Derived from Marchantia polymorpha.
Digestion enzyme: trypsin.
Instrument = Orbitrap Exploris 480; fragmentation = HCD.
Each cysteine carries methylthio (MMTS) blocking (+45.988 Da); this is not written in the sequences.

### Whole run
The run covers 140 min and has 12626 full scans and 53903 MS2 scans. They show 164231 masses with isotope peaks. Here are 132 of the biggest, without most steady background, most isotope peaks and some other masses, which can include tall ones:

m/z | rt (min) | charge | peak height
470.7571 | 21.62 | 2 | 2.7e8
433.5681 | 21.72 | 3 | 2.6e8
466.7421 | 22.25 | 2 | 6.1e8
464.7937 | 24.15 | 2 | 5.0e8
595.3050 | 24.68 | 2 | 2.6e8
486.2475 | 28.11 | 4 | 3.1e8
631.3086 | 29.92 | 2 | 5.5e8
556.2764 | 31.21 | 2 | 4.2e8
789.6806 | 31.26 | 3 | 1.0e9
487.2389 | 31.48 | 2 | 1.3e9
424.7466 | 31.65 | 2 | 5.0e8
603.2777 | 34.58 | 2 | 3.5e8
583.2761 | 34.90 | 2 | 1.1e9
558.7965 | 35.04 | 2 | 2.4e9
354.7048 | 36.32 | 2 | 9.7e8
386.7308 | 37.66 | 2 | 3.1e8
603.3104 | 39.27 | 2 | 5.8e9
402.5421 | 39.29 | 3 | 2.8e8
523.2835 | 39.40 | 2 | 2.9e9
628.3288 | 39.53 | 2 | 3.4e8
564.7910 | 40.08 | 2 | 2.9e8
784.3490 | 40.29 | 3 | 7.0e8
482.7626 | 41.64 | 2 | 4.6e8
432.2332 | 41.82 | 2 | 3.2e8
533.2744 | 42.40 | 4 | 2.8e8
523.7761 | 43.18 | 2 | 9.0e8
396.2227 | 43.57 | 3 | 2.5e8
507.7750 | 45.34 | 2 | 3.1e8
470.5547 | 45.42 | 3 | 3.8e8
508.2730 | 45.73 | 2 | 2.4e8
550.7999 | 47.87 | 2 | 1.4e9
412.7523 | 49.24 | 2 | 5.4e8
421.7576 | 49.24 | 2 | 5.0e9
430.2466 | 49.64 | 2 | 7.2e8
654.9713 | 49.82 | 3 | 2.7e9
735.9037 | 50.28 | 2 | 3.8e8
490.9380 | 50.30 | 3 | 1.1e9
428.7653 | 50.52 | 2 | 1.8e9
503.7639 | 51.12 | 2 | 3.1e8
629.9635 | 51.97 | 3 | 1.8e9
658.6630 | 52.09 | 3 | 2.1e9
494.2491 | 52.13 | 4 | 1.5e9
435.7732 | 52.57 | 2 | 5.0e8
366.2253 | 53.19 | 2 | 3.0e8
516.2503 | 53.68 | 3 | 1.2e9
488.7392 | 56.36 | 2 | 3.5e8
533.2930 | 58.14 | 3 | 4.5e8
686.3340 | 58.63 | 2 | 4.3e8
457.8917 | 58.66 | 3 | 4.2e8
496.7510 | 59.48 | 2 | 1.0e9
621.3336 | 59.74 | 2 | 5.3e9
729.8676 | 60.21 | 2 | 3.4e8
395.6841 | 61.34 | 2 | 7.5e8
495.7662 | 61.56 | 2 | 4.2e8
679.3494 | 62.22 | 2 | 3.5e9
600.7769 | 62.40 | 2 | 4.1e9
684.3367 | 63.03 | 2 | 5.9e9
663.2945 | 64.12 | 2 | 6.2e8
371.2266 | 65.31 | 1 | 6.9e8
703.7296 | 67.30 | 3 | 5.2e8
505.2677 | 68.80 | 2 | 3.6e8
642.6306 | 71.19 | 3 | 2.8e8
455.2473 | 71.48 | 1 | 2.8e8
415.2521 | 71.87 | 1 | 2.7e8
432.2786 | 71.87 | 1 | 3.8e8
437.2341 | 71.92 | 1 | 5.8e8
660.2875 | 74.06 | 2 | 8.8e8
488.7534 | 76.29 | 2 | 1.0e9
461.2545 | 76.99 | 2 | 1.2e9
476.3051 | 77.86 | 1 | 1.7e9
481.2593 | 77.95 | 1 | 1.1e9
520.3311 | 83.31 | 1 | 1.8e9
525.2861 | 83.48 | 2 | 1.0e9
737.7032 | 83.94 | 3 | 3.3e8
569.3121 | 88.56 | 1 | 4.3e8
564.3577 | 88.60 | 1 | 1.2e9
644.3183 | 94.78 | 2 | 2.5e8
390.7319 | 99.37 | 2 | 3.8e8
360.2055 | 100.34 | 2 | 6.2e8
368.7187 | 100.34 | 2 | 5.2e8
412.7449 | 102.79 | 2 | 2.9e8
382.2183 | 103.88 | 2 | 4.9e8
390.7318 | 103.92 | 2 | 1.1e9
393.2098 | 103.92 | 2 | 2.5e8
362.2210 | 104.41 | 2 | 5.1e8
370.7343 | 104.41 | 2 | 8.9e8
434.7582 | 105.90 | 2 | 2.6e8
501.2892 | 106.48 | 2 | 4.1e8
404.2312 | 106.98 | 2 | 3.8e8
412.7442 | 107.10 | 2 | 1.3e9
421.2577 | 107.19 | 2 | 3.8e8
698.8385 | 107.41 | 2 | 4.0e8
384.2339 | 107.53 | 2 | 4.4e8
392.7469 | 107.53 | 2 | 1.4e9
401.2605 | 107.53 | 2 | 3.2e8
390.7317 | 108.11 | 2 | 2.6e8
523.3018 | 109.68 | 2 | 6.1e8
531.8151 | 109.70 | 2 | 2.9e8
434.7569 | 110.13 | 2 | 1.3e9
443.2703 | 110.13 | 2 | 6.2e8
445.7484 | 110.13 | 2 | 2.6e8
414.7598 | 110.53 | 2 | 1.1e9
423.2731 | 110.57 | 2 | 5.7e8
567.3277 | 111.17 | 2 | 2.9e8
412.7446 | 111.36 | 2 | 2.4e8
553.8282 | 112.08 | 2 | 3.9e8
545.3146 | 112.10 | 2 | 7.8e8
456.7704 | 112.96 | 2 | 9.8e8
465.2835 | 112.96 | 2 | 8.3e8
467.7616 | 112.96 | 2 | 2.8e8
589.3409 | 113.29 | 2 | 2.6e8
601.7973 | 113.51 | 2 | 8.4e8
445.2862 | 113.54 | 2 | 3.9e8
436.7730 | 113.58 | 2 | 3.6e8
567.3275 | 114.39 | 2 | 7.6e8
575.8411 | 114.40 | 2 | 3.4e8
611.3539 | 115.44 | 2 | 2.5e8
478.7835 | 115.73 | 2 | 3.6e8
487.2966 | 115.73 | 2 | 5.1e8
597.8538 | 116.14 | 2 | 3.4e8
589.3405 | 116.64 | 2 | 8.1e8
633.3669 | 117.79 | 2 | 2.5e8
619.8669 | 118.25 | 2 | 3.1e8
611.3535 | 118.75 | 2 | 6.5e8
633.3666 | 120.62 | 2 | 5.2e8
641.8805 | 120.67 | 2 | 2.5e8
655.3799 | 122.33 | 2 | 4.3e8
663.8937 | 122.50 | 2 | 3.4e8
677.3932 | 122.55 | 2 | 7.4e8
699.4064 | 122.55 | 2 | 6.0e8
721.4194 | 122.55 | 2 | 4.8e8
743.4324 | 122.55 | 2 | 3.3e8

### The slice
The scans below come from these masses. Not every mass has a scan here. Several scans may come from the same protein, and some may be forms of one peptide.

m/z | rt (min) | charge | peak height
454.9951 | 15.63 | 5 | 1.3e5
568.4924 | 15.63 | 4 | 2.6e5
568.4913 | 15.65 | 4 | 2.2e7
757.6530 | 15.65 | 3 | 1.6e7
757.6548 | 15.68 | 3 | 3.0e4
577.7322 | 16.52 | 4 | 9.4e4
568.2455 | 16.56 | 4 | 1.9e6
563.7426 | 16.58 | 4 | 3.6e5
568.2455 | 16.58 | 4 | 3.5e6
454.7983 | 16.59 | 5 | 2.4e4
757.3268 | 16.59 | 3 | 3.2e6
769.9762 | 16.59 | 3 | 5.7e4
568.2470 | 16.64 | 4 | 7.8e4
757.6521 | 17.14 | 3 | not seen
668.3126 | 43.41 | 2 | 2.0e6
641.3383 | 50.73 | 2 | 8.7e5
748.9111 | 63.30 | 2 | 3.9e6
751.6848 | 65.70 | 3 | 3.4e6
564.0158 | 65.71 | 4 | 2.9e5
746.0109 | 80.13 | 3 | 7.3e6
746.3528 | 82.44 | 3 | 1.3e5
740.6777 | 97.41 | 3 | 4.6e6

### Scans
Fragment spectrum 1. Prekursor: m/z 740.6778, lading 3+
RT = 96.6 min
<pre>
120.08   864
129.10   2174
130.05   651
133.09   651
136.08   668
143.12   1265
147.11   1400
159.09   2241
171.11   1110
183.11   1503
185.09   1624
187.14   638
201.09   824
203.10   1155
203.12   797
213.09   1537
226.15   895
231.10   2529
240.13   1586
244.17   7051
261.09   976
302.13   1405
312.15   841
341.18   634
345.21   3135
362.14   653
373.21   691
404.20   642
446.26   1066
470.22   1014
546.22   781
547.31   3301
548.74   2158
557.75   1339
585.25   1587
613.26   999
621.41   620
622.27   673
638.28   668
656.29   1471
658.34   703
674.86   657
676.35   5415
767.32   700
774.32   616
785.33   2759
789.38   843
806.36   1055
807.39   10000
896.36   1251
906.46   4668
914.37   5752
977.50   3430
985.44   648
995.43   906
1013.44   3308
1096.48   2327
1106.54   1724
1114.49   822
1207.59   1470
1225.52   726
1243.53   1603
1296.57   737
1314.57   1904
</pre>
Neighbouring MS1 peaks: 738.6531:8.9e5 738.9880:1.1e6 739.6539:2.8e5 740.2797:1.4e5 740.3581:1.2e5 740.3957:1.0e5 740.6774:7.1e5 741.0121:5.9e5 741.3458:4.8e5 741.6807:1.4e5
Annotated peaks: y1-H2O 129.10, internal AV-CO 143.12, y1 147.11, internal AV 171.11, internal TT-H2O 185.09, internal AE 201.09, internal TT 203.10, internal TE-H2O 213.09, y2-H2O 226.15, internal TE 231.10, b2 240.13, y2 244.17, internal ME 261.09, internal TEA 302.13, b3 341.18, y3 345.21, internal MET 362.14, y7++ 404.20, y4 446.26, b4 470.22, y5 547.31, b10-H2O++ 548.74, b10++ 557.75, b5 585.25, b11-H2O++ 613.26, b11++ 622.27, b6-H2O 638.28, b6 656.29, y6-H2O 658.34, y6 676.35, b7-H2O 767.32, b7 785.33, y7-H2O 789.38, y7 807.39, b8-H2O 896.36, y8 906.46, b8 914.37, y9 977.50, a9 985.44, b9-H2O 995.43, b9 1013.44, b10-H2O 1096.48, y10 1106.54, b10 1114.49, y11 1207.59, b11-H2O 1225.52, b11 1243.53, b12-H2O 1296.57, b12 1314.57
First choice: [Gln->pyro-Glu]-QKTEDAEEVTEAVMETTTPK
Estimated confidence: 0.99
Close rivals: none
From: Uncharacterized protein (AXG93_4486s1110, A0A176W938)

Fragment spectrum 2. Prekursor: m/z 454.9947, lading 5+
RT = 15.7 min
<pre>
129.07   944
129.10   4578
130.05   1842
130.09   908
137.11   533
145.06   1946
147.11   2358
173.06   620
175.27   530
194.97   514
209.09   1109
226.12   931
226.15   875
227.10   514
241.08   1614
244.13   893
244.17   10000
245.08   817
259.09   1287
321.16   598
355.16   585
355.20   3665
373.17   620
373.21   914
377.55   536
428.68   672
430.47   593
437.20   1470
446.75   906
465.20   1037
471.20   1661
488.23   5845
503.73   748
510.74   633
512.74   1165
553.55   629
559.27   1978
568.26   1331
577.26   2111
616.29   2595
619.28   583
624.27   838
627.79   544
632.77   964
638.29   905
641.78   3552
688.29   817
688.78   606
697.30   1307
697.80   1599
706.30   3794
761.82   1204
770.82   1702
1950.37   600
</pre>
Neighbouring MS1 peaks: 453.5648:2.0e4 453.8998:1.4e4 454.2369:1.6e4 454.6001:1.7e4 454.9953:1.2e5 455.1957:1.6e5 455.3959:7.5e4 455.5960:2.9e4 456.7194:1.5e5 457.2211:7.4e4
Annotated peaks: internal GA 129.07, y1-H2O 129.10, y1-NH3 130.09, internal N[Deamidated]G-CO 145.06, y1 147.11, internal N[Deamidated]G 173.06, b2-H2O 226.12, y2-H2O 226.15, b2-NH3 227.10, internal EE-H2O 241.08, b2 244.13, y2 244.17, internal EN[Deamidated] 245.08, internal EE 259.09, b3-H2O 355.16, y3-H2O 355.20, b3 373.17, y3 373.21, b11+++ 471.20, y4 488.23, b8-H2O++ 503.73, b8++ 512.74, y5 559.27, b9-H2O++ 568.26, b9++ 577.26, y6 616.29, b10-H2O++ 632.77, b5 638.29, b10++ 641.78, b11-H2O++ 697.30, b11-H2O++ isotope 697.80, b11++ 706.30, b12-H2O++ 761.82, b12++ 770.82
First choice: DKEQHKEEEEEEN[Deamidated]GADEPK
Estimated confidence: 0.90
Close rivals: none
From: Uncharacterized protein (AXG93_4486s1110, A0A176W938)

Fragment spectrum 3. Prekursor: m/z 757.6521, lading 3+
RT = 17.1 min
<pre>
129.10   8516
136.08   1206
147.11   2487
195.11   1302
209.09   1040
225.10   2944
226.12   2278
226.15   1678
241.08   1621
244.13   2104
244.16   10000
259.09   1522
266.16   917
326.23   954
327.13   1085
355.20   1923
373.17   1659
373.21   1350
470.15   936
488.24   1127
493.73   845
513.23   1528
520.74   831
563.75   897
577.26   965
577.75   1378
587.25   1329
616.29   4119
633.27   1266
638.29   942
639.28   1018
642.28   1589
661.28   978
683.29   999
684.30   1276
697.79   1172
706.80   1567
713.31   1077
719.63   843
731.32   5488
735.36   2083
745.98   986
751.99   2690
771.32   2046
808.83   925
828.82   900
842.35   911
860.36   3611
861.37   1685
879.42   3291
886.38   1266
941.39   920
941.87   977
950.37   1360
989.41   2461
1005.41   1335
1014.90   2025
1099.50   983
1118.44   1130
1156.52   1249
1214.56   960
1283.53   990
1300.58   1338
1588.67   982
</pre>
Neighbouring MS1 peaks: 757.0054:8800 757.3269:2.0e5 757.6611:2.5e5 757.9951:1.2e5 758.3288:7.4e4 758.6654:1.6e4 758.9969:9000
The same neutral mass as scan 2, at another charge. The peaks in common include that scan's b3, b5, b9++, y1, y2, y3, y4 and y6.
Annotated peaks: y1-H2O 129.10, y1 147.11, b2-H2O 226.12, y2-H2O 226.15, internal EE-H2O 241.08, b2 244.13, y2 244.16, internal EE 259.09, internal HK 266.16, y3-H2O 355.20, b3 373.17, y3 373.21, y4 488.24, b9++ 577.26, y6 616.29, b10-NH3++ 633.27, b5 638.29, b11-NH3++ 697.79, y7-H2O 713.31, y7 731.32, parent-NH3+++ 751.99, y14-NH3++ 808.83, y8-H2O 842.35, y8 860.36, y16-NH3++ 941.39, y9 989.41, y10 1118.44
First choice: DKEQHKEEEEEEN[Deamidated]GADEPK
Estimated confidence: 0.98
Close rivals: none
From: Uncharacterized protein (AXG93_4486s1110, A0A176W938)

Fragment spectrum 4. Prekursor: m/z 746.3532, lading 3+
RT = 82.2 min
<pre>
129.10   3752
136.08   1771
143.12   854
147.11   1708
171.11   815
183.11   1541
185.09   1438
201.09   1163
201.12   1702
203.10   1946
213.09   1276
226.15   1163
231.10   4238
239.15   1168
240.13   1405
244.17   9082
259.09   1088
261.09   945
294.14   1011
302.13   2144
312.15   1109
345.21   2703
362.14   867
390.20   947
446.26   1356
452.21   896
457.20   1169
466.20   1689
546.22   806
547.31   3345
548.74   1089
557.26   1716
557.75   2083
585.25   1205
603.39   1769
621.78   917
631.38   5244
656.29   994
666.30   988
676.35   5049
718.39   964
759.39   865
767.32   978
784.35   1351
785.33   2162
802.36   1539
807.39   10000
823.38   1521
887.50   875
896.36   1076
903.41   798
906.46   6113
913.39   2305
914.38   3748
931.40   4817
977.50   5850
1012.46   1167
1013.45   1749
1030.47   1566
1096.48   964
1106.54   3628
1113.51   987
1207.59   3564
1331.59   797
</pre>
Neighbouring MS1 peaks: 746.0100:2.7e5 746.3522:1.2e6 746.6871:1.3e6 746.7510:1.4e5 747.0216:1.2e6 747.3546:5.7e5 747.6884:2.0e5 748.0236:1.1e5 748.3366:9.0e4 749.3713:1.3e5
Relative to scan 1, the neutral mass is about 17.03 Da heavier. Recurring here: scan 1's y4, y5, y6, y7, y8, y9, y10 and y11. Moved by the same mass: that scan's b7 to 802.36, b8 to 931.40, b9 to 1030.47, b12 to 1331.59.
Annotated peaks: y1-H2O 129.10, internal AV-CO 143.12, y1 147.11, internal AV 171.11, internal VT-H2O 183.11, internal TT-H2O 185.09, internal AE 201.09, internal VT 201.12, internal TT 203.10, internal TE-H2O 213.09, y2-H2O 226.15, internal TE 231.10, b2-H2O 239.15, b2-NH3 240.13, y2 244.17, internal EE 259.09, internal ME 261.09, internal TEA 302.13, y3 345.21, internal MET 362.14, y4 446.26, b8-H2O++ 457.20, b8++ 466.20, y5 547.31, b10-H2O++ 557.26, b10-NH3++ 557.75, b5-NH3 585.25, b11-H2O++ 621.78, b6-NH3 656.29, b12++ 666.30, y6 676.35, b7-H2O 784.35, b7-NH3 785.33, b7 802.36, y7 807.39, a8 903.41, y8 906.46, b8-H2O 913.39, b8-NH3 914.38, b8 931.40, y9 977.50, b9-H2O 1012.46, b9-NH3 1013.45, b9 1030.47, y10 1106.54, b10-H2O 1113.51, y11 1207.59, b12 1331.59
First choice: QKTEDAEEVTEAVMETTTPK
Estimated confidence: 0.99
Close rivals: none
From: Uncharacterized protein (AXG93_4486s1110, A0A176W938)

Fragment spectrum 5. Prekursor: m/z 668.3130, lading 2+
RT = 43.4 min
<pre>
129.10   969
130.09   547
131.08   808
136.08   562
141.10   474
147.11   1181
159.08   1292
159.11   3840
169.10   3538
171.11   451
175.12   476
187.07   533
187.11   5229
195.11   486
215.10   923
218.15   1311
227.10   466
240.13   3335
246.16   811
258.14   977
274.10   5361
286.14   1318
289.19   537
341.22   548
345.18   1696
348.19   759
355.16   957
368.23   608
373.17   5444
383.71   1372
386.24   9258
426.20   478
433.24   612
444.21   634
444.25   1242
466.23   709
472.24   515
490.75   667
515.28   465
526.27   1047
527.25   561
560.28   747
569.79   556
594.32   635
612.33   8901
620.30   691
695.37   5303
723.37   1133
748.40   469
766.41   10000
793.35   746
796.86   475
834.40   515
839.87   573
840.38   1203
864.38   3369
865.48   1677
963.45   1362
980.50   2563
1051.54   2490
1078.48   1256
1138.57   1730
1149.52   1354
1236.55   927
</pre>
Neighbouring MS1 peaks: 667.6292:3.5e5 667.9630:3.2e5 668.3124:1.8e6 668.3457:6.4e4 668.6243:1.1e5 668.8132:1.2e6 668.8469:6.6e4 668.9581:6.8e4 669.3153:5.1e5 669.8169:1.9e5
Annotated peaks: y1-H2O 129.10, y1-NH3 130.09, internal SA-CO 131.08, y1 147.11, internal SA 159.08, a2 159.11, b2-H2O 169.10, internal VA 171.11, internal AD 187.07, b2 187.11, internal DV 215.10, y2 218.15, internal PE 227.10, b3-H2O 240.13, b3 258.14, internal SAD 274.10, internal ADV 286.14, y3 289.19, a4 345.18, y7-H3PO4++ 348.19, b4-H2O 355.16, y4-H2O 368.23, b4 373.17, y8-H3PO4++ 383.71, y4 386.24, y9-H3PO4++ 433.24, a5 444.25, internal PEPAA 466.23, b5 472.24, y10-H3PO4++ 490.75, y5 515.28, y11-H3PO4++ 526.27, y12-H3PO4++ 569.79, y6-H2O 594.32, y6 612.33, y7-H3PO4 695.37, b8-H3PO4 723.37, y8-H3PO4 766.41, y7 793.35, y8 864.38, y9-H3PO4 865.48, y9 963.45, y10-H3PO4 980.50, y11-H3PO4 1051.54, y10 1078.48, y12-H3PO4 1138.57, y11 1149.52, y12 1236.55
First choice: VSADVAT[Phospho]PEPAAK
Estimated confidence: 0.99
Close rivals: none
From: Uncharacterized protein (AXG93_4486s1110, A0A176W938)

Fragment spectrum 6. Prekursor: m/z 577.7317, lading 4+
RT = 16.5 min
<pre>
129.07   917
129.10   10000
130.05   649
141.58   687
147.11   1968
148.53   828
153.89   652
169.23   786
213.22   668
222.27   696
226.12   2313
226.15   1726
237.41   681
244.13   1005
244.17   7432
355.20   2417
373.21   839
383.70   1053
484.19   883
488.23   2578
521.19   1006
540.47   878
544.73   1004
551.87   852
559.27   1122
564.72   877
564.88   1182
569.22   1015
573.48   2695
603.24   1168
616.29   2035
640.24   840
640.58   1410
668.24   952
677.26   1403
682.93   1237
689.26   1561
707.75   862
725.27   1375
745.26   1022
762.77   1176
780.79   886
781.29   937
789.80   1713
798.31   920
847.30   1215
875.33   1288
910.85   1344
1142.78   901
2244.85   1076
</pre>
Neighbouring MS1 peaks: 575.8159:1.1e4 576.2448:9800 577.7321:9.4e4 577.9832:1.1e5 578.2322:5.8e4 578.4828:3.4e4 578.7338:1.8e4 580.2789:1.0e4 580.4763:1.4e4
Against scan 2, this peptide measures about 36.96 Da heavier. Shared peaks include scan 2's b2, y1, y2, y3, y4, y5 and y6.
Annotated peaks: internal GA 129.07, y1-H2O 129.10, y1 147.11, b2-H2O 226.12, y2-H2O 226.15, b2 244.13, y2 244.17, y3-H2O 355.20, y3 373.21, b6++ 383.70, y4 488.23, y5 559.27, b13+++ 564.88, parent-NH3++++ 573.48, y15+++ 603.24, y6 616.29, b11++ 725.27, y13-H2O++ 762.77, b12-H2O++ 780.79, b12-NH3++ 781.29, b12++ 789.80, b14++ 875.33, b15++ 910.85
First choice: DKEQHKEEEEEENGADEPK + a calcium ion in place of two protons (+37.947 Da) (site open)
Estimated confidence: 0.90
Close rivals: none
From: Uncharacterized protein (AXG93_4486s1110, A0A176W938)

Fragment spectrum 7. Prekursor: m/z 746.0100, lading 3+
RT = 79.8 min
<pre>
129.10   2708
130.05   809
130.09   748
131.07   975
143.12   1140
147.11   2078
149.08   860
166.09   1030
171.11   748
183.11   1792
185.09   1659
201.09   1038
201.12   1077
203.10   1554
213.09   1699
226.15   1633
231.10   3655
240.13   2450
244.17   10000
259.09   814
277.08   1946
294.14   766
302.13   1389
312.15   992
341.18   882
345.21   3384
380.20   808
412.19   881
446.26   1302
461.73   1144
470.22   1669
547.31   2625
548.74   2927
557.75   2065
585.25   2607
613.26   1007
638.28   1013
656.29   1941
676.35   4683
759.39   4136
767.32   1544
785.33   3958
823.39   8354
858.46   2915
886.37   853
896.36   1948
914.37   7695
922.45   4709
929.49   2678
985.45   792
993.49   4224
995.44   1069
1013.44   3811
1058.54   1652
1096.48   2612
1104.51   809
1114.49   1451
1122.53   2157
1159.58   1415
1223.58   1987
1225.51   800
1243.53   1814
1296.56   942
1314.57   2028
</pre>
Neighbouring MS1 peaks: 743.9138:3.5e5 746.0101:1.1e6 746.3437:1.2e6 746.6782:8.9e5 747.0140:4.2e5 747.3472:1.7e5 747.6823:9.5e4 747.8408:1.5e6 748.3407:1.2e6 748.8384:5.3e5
Against scan 1, the neutral mass is about 16.00 Da heavier. Recurring here: scan 1's b11, b12, y1, y2, y3, y4, y5 and y6. Shifted by that mass, divided by the ion's charge: that scan's y7 to 823.39, y7++ to 412.19, y8 to 922.45, y9 to 993.49, y10 to 1122.53.
Annotated peaks: y1-H2O 129.10, y1-NH3 130.09, internal AV-CO 143.12, y1 147.11, internal AV 171.11, internal VT-H2O 183.11, internal TT-H2O 185.09, internal AE 201.09, internal VT 201.12, internal TT 203.10, internal TE-H2O 213.09, y2-H2O 226.15, internal TE 231.10, b2 240.13, y2 244.17, internal EE 259.09, internal M[Oxidation]E 277.08, internal TEA 302.13, b3 341.18, y3 345.21, y7-CH4SO++ 380.20, y7++ 412.19, y4 446.26, y8++ 461.73, b4 470.22, y5 547.31, b10-H2O++ 548.74, b10++ 557.75, b5 585.25, b11-H2O++ 613.26, b6-H2O 638.28, b6 656.29, y6 676.35, y7-CH4SO 759.39, b7-H2O 767.32, b7 785.33, y7 823.39, y8-CH4SO 858.46, b8-H2O 896.36, b8 914.37, y8 922.45, y9-CH4SO 929.49, a9 985.45, y9 993.49, b9-H2O 995.44, b9 1013.44, y10-CH4SO 1058.54, b10-H2O 1096.48, b10 1114.49, y10 1122.53, y11-CH4SO 1159.58, y11 1223.58, b11-H2O 1225.51, b11 1243.53, b12-H2O 1296.56, b12 1314.57
First choice: [Gln->pyro-Glu]-QKTEDAEEVTEAVM[Oxidation]ETTTPK
Estimated confidence: 0.99
Close rivals: none
From: Uncharacterized protein (AXG93_4486s1110, A0A176W938)

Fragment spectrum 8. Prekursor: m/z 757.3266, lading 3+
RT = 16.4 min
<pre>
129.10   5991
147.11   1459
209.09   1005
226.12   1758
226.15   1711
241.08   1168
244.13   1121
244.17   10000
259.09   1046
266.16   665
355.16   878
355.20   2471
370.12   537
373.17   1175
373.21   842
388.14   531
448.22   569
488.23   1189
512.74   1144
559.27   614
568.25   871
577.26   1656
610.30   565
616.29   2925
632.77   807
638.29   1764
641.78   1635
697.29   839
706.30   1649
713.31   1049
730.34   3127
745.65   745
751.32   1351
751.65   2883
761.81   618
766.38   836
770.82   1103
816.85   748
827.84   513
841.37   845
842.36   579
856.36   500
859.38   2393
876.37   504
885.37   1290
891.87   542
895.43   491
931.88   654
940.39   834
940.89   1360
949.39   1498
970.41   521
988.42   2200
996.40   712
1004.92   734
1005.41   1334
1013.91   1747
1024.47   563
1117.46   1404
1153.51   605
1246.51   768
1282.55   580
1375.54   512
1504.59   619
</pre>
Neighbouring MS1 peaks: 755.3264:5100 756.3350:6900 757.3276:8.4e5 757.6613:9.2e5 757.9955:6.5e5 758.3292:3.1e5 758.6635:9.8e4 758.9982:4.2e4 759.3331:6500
Compared with scan 3, this peptide measures about 0.98 Da lighter. The peaks in common include scan 3's b3, b5, b9++, y1, y2, y3, y4 and y6. Shifted by that mass: that scan's y7 to 730.34, y8 to 859.38, y9 to 988.42, y10 to 1117.46.
Annotated peaks: y1-H2O 129.10, y1 147.11, b2-H2O 226.12, y2-H2O 226.15, internal EE-H2O 241.08, b2 244.13, y2 244.17, internal EE 259.09, internal HK 266.16, b3-H2O 355.16, y3-H2O 355.20, internal EEE-H2O 370.12, b3 373.17, y3 373.21, internal EEE 388.14, b7++ 448.22, y4 488.23, b8++ 512.74, y5 559.27, b9-H2O++ 568.25, b9++ 577.26, a5 610.30, y6 616.29, b10-H2O++ 632.77, b5 638.29, b10++ 641.78, b11-H2O++ 697.29, b11++ 706.30, y7-NH3 713.31, y7 730.34, parent-H2O+++ 751.32, parent-NH3+++ 751.65, b12-H2O++ 761.81, b6 766.38, b12++ 770.82, y14++ 816.85, b13++ 827.84, y8-H2O 841.37, b14++ 856.36, y8 859.38, y15-H2O++ 876.37, y15++ 885.37, b15++ 891.87, b7 895.43, b16-H2O++ 940.39, b16-H2O++ isotope 940.89, b16++ 949.39, y9-H2O 970.41, y9 988.42, b17++ 1013.91, b8 1024.47, y10 1117.46, b9 1153.51, y11 1246.51, b10 1282.55, y12 1375.54, y13 1504.59
First choice: DKEQHKEEEEEENGADEPK
Estimated confidence: 0.99
Close rivals: none
From: Uncharacterized protein (AXG93_4486s1110, A0A176W938)

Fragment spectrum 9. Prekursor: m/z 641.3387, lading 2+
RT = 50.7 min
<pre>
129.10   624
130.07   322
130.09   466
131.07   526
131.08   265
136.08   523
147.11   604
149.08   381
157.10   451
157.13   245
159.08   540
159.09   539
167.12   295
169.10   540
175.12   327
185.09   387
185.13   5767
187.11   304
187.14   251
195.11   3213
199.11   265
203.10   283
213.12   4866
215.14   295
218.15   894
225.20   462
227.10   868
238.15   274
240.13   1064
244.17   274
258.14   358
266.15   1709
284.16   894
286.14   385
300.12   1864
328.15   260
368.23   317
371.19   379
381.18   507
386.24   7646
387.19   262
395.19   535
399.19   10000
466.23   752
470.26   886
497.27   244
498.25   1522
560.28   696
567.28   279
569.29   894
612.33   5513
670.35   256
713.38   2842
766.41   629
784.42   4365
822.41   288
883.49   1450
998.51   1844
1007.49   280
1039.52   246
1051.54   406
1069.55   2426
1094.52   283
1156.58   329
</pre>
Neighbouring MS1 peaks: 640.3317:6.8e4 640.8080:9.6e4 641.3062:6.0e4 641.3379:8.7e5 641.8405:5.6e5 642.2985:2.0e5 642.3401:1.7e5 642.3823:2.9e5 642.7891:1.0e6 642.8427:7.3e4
Against scan 5, this peptide measures about 53.95 Da lighter. The peaks in common include scan 5's y1, y2, y4 and y6.
Annotated peaks: y1-H2O 129.10, y1-NH3 130.09, internal SA-CO 131.08, y1 147.11, internal SA 159.08, internal PA 169.10, a2 185.13, b2-H2O 195.11, internal TP 199.11, b2 213.12, y2 218.15, internal PE 227.10, internal PAA 240.13, b3-H2O 266.15, b3 284.16, internal ADV 286.14, internal TPE 328.15, y4-H2O 368.23, a4 371.19, b4-H2O 381.18, y4 386.24, internal DVAT 387.19, internal PEPA 395.19, b4 399.19, internal PEPAA 466.23, a5 470.26, y5-H2O 497.27, b5 498.25, b6 569.29, y6 612.33, b7 670.35, y7 713.38, y8-H2O 766.41, y8 784.42, y9 883.49, y10 998.51, y11-H2O 1051.54, y11 1069.55, y12 1156.58
First choice: [Delta:H(2)C(2)]-VSADVATPEPAAK
Estimated confidence: 0.85
Close rivals: none
From: Uncharacterized protein (AXG93_4486s1110, A0A176W938)

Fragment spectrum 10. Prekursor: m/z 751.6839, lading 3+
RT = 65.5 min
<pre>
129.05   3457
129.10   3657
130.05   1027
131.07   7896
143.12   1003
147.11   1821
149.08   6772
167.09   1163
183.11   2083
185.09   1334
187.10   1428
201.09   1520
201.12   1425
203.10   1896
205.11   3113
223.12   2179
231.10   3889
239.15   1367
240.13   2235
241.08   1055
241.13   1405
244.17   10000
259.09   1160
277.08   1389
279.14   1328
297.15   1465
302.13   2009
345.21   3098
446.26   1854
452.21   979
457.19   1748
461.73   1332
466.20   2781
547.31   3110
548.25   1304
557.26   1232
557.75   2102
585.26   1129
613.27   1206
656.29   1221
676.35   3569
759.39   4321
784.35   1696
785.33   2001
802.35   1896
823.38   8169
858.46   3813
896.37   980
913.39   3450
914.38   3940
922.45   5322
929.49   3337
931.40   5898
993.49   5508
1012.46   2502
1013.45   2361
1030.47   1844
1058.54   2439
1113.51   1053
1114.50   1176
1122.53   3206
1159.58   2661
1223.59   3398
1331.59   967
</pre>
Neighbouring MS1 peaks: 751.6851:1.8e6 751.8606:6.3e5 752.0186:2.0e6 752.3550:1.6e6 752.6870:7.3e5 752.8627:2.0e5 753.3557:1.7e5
Compared with scan 4, the neutral mass is about 15.99 Da heavier. Recurring here: scan 4's b9, b12, y1, y2, y3, y4, y5 and y6. Moved by the same mass: scan 4's y7 to 823.38, y8 to 922.45, y9 to 993.49, y10 to 1122.53, y11 to 1223.59.
Annotated peaks: y1-H2O 129.10, y1 147.11, internal VT-H2O 183.11, internal TT-H2O 185.09, internal AE 201.09, internal VT 201.12, internal TT 203.10, internal TE 231.10, b2-H2O 239.15, b2-NH3 240.13, internal EE-H2O 241.08, y2 244.17, internal EE 259.09, internal M[Oxidation]E 277.08, internal TEA 302.13, y3 345.21, y4 446.26, b8-H2O++ 457.19, y8++ 461.73, b8++ 466.20, y5 547.31, b10-H2O++ 557.26, b10-NH3++ 557.75, b5-NH3 585.26, b6-NH3 656.29, y6 676.35, y7-CH4SO 759.39, b7-H2O 784.35, b7-NH3 785.33, b7 802.35, y7 823.38, y8-CH4SO 858.46, b8-H2O 913.39, b8-NH3 914.38, y8 922.45, y9-CH4SO 929.49, b8 931.40, y9 993.49, b9-H2O 1012.46, b9-NH3 1013.45, b9 1030.47, y10-CH4SO 1058.54, b10-H2O 1113.51, b10-H2O isotope 1114.50, y10 1122.53, y11-CH4SO 1159.58, y11 1223.59, b12 1331.59
First choice: QKTEDAEEVTEAVM[Oxidation]ETTTPK
Estimated confidence: 0.99
Close rivals: none
From: Uncharacterized protein (AXG93_4486s1110, A0A176W938)

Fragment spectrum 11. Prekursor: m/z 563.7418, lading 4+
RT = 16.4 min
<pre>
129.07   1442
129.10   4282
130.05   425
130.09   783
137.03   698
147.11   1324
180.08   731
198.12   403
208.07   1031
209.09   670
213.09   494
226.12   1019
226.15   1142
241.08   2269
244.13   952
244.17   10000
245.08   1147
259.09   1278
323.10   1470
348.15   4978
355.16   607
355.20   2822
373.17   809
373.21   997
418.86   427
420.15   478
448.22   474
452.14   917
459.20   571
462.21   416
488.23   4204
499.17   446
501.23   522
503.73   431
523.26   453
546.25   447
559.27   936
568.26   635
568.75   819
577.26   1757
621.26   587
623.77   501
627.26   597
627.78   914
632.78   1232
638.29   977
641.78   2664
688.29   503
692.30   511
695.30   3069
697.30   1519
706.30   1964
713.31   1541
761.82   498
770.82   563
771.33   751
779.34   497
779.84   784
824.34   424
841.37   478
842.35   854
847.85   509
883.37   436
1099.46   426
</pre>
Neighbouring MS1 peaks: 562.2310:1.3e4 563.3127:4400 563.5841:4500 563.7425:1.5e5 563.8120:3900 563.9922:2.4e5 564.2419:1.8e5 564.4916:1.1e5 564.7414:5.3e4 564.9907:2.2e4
Annotated peaks: no ion series assigned
First choice: unknown

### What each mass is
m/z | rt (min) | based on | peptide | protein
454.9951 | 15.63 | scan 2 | DKEQHKEEEEEEN[Deamidated]GADEPK | Uncharacterized protein (A0A176W938)
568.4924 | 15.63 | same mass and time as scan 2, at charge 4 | DKEQHKEEEEEEN[Deamidated]GADEPK | Uncharacterized protein (A0A176W938)
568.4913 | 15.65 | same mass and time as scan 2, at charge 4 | DKEQHKEEEEEEN[Deamidated]GADEPK | Uncharacterized protein (A0A176W938)
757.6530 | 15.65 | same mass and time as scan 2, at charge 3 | DKEQHKEEEEEEN[Deamidated]GADEPK | Uncharacterized protein (A0A176W938)
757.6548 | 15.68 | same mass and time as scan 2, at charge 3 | DKEQHKEEEEEEN[Deamidated]GADEPK | Uncharacterized protein (A0A176W938)
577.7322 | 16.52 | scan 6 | DKEQHKEEEEEENGADEPK with a calcium ion in place of two protons (+37.947 Da) (unlocalised) | Uncharacterized protein (A0A176W938)
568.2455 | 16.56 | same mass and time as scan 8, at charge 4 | DKEQHKEEEEEENGADEPK | Uncharacterized protein (A0A176W938)
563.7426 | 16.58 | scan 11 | unassigned | -
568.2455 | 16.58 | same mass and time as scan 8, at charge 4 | DKEQHKEEEEEENGADEPK | Uncharacterized protein (A0A176W938)
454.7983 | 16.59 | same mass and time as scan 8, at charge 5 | DKEQHKEEEEEENGADEPK | Uncharacterized protein (A0A176W938)
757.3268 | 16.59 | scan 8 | DKEQHKEEEEEENGADEPK | Uncharacterized protein (A0A176W938)
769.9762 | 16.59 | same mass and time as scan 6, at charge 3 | DKEQHKEEEEEENGADEPK, carrying a calcium ion in place of two protons (+37.947 Da) at an undetermined site | Uncharacterized protein (A0A176W938)
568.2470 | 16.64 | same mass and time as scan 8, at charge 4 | DKEQHKEEEEEENGADEPK | Uncharacterized protein (A0A176W938)
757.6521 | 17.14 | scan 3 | DKEQHKEEEEEEN[Deamidated]GADEPK | Uncharacterized protein (A0A176W938)
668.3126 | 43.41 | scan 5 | VSADVAT[Phospho]PEPAAK | Uncharacterized protein (A0A176W938)
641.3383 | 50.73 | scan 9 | [Delta:H(2)C(2)]-VSADVATPEPAAK | Uncharacterized protein (A0A176W938)
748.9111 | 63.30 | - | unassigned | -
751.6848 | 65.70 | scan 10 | QKTEDAEEVTEAVM[Oxidation]ETTTPK | Uncharacterized protein (A0A176W938)
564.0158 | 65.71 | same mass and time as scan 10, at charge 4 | QKTEDAEEVTEAVM[Oxidation]ETTTPK | Uncharacterized protein (A0A176W938)
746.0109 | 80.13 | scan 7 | [Gln->pyro-Glu]-QKTEDAEEVTEAVM[Oxidation]ETTTPK | Uncharacterized protein (A0A176W938)
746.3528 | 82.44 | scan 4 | QKTEDAEEVTEAVMETTTPK | Uncharacterized protein (A0A176W938)
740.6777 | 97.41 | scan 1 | [Gln->pyro-Glu]-QKTEDAEEVTEAVMETTTPK | Uncharacterized protein (A0A176W938)

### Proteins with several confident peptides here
- Scans 1, 2, 3, 4, 5, 6, 7, 8, 9 and 10: 3 peptides of Uncharacterized protein (AXG93_4486s1110, A0A176W938). These scans cover residues 435-447, 451-470 and 479-497 of its 557 residues.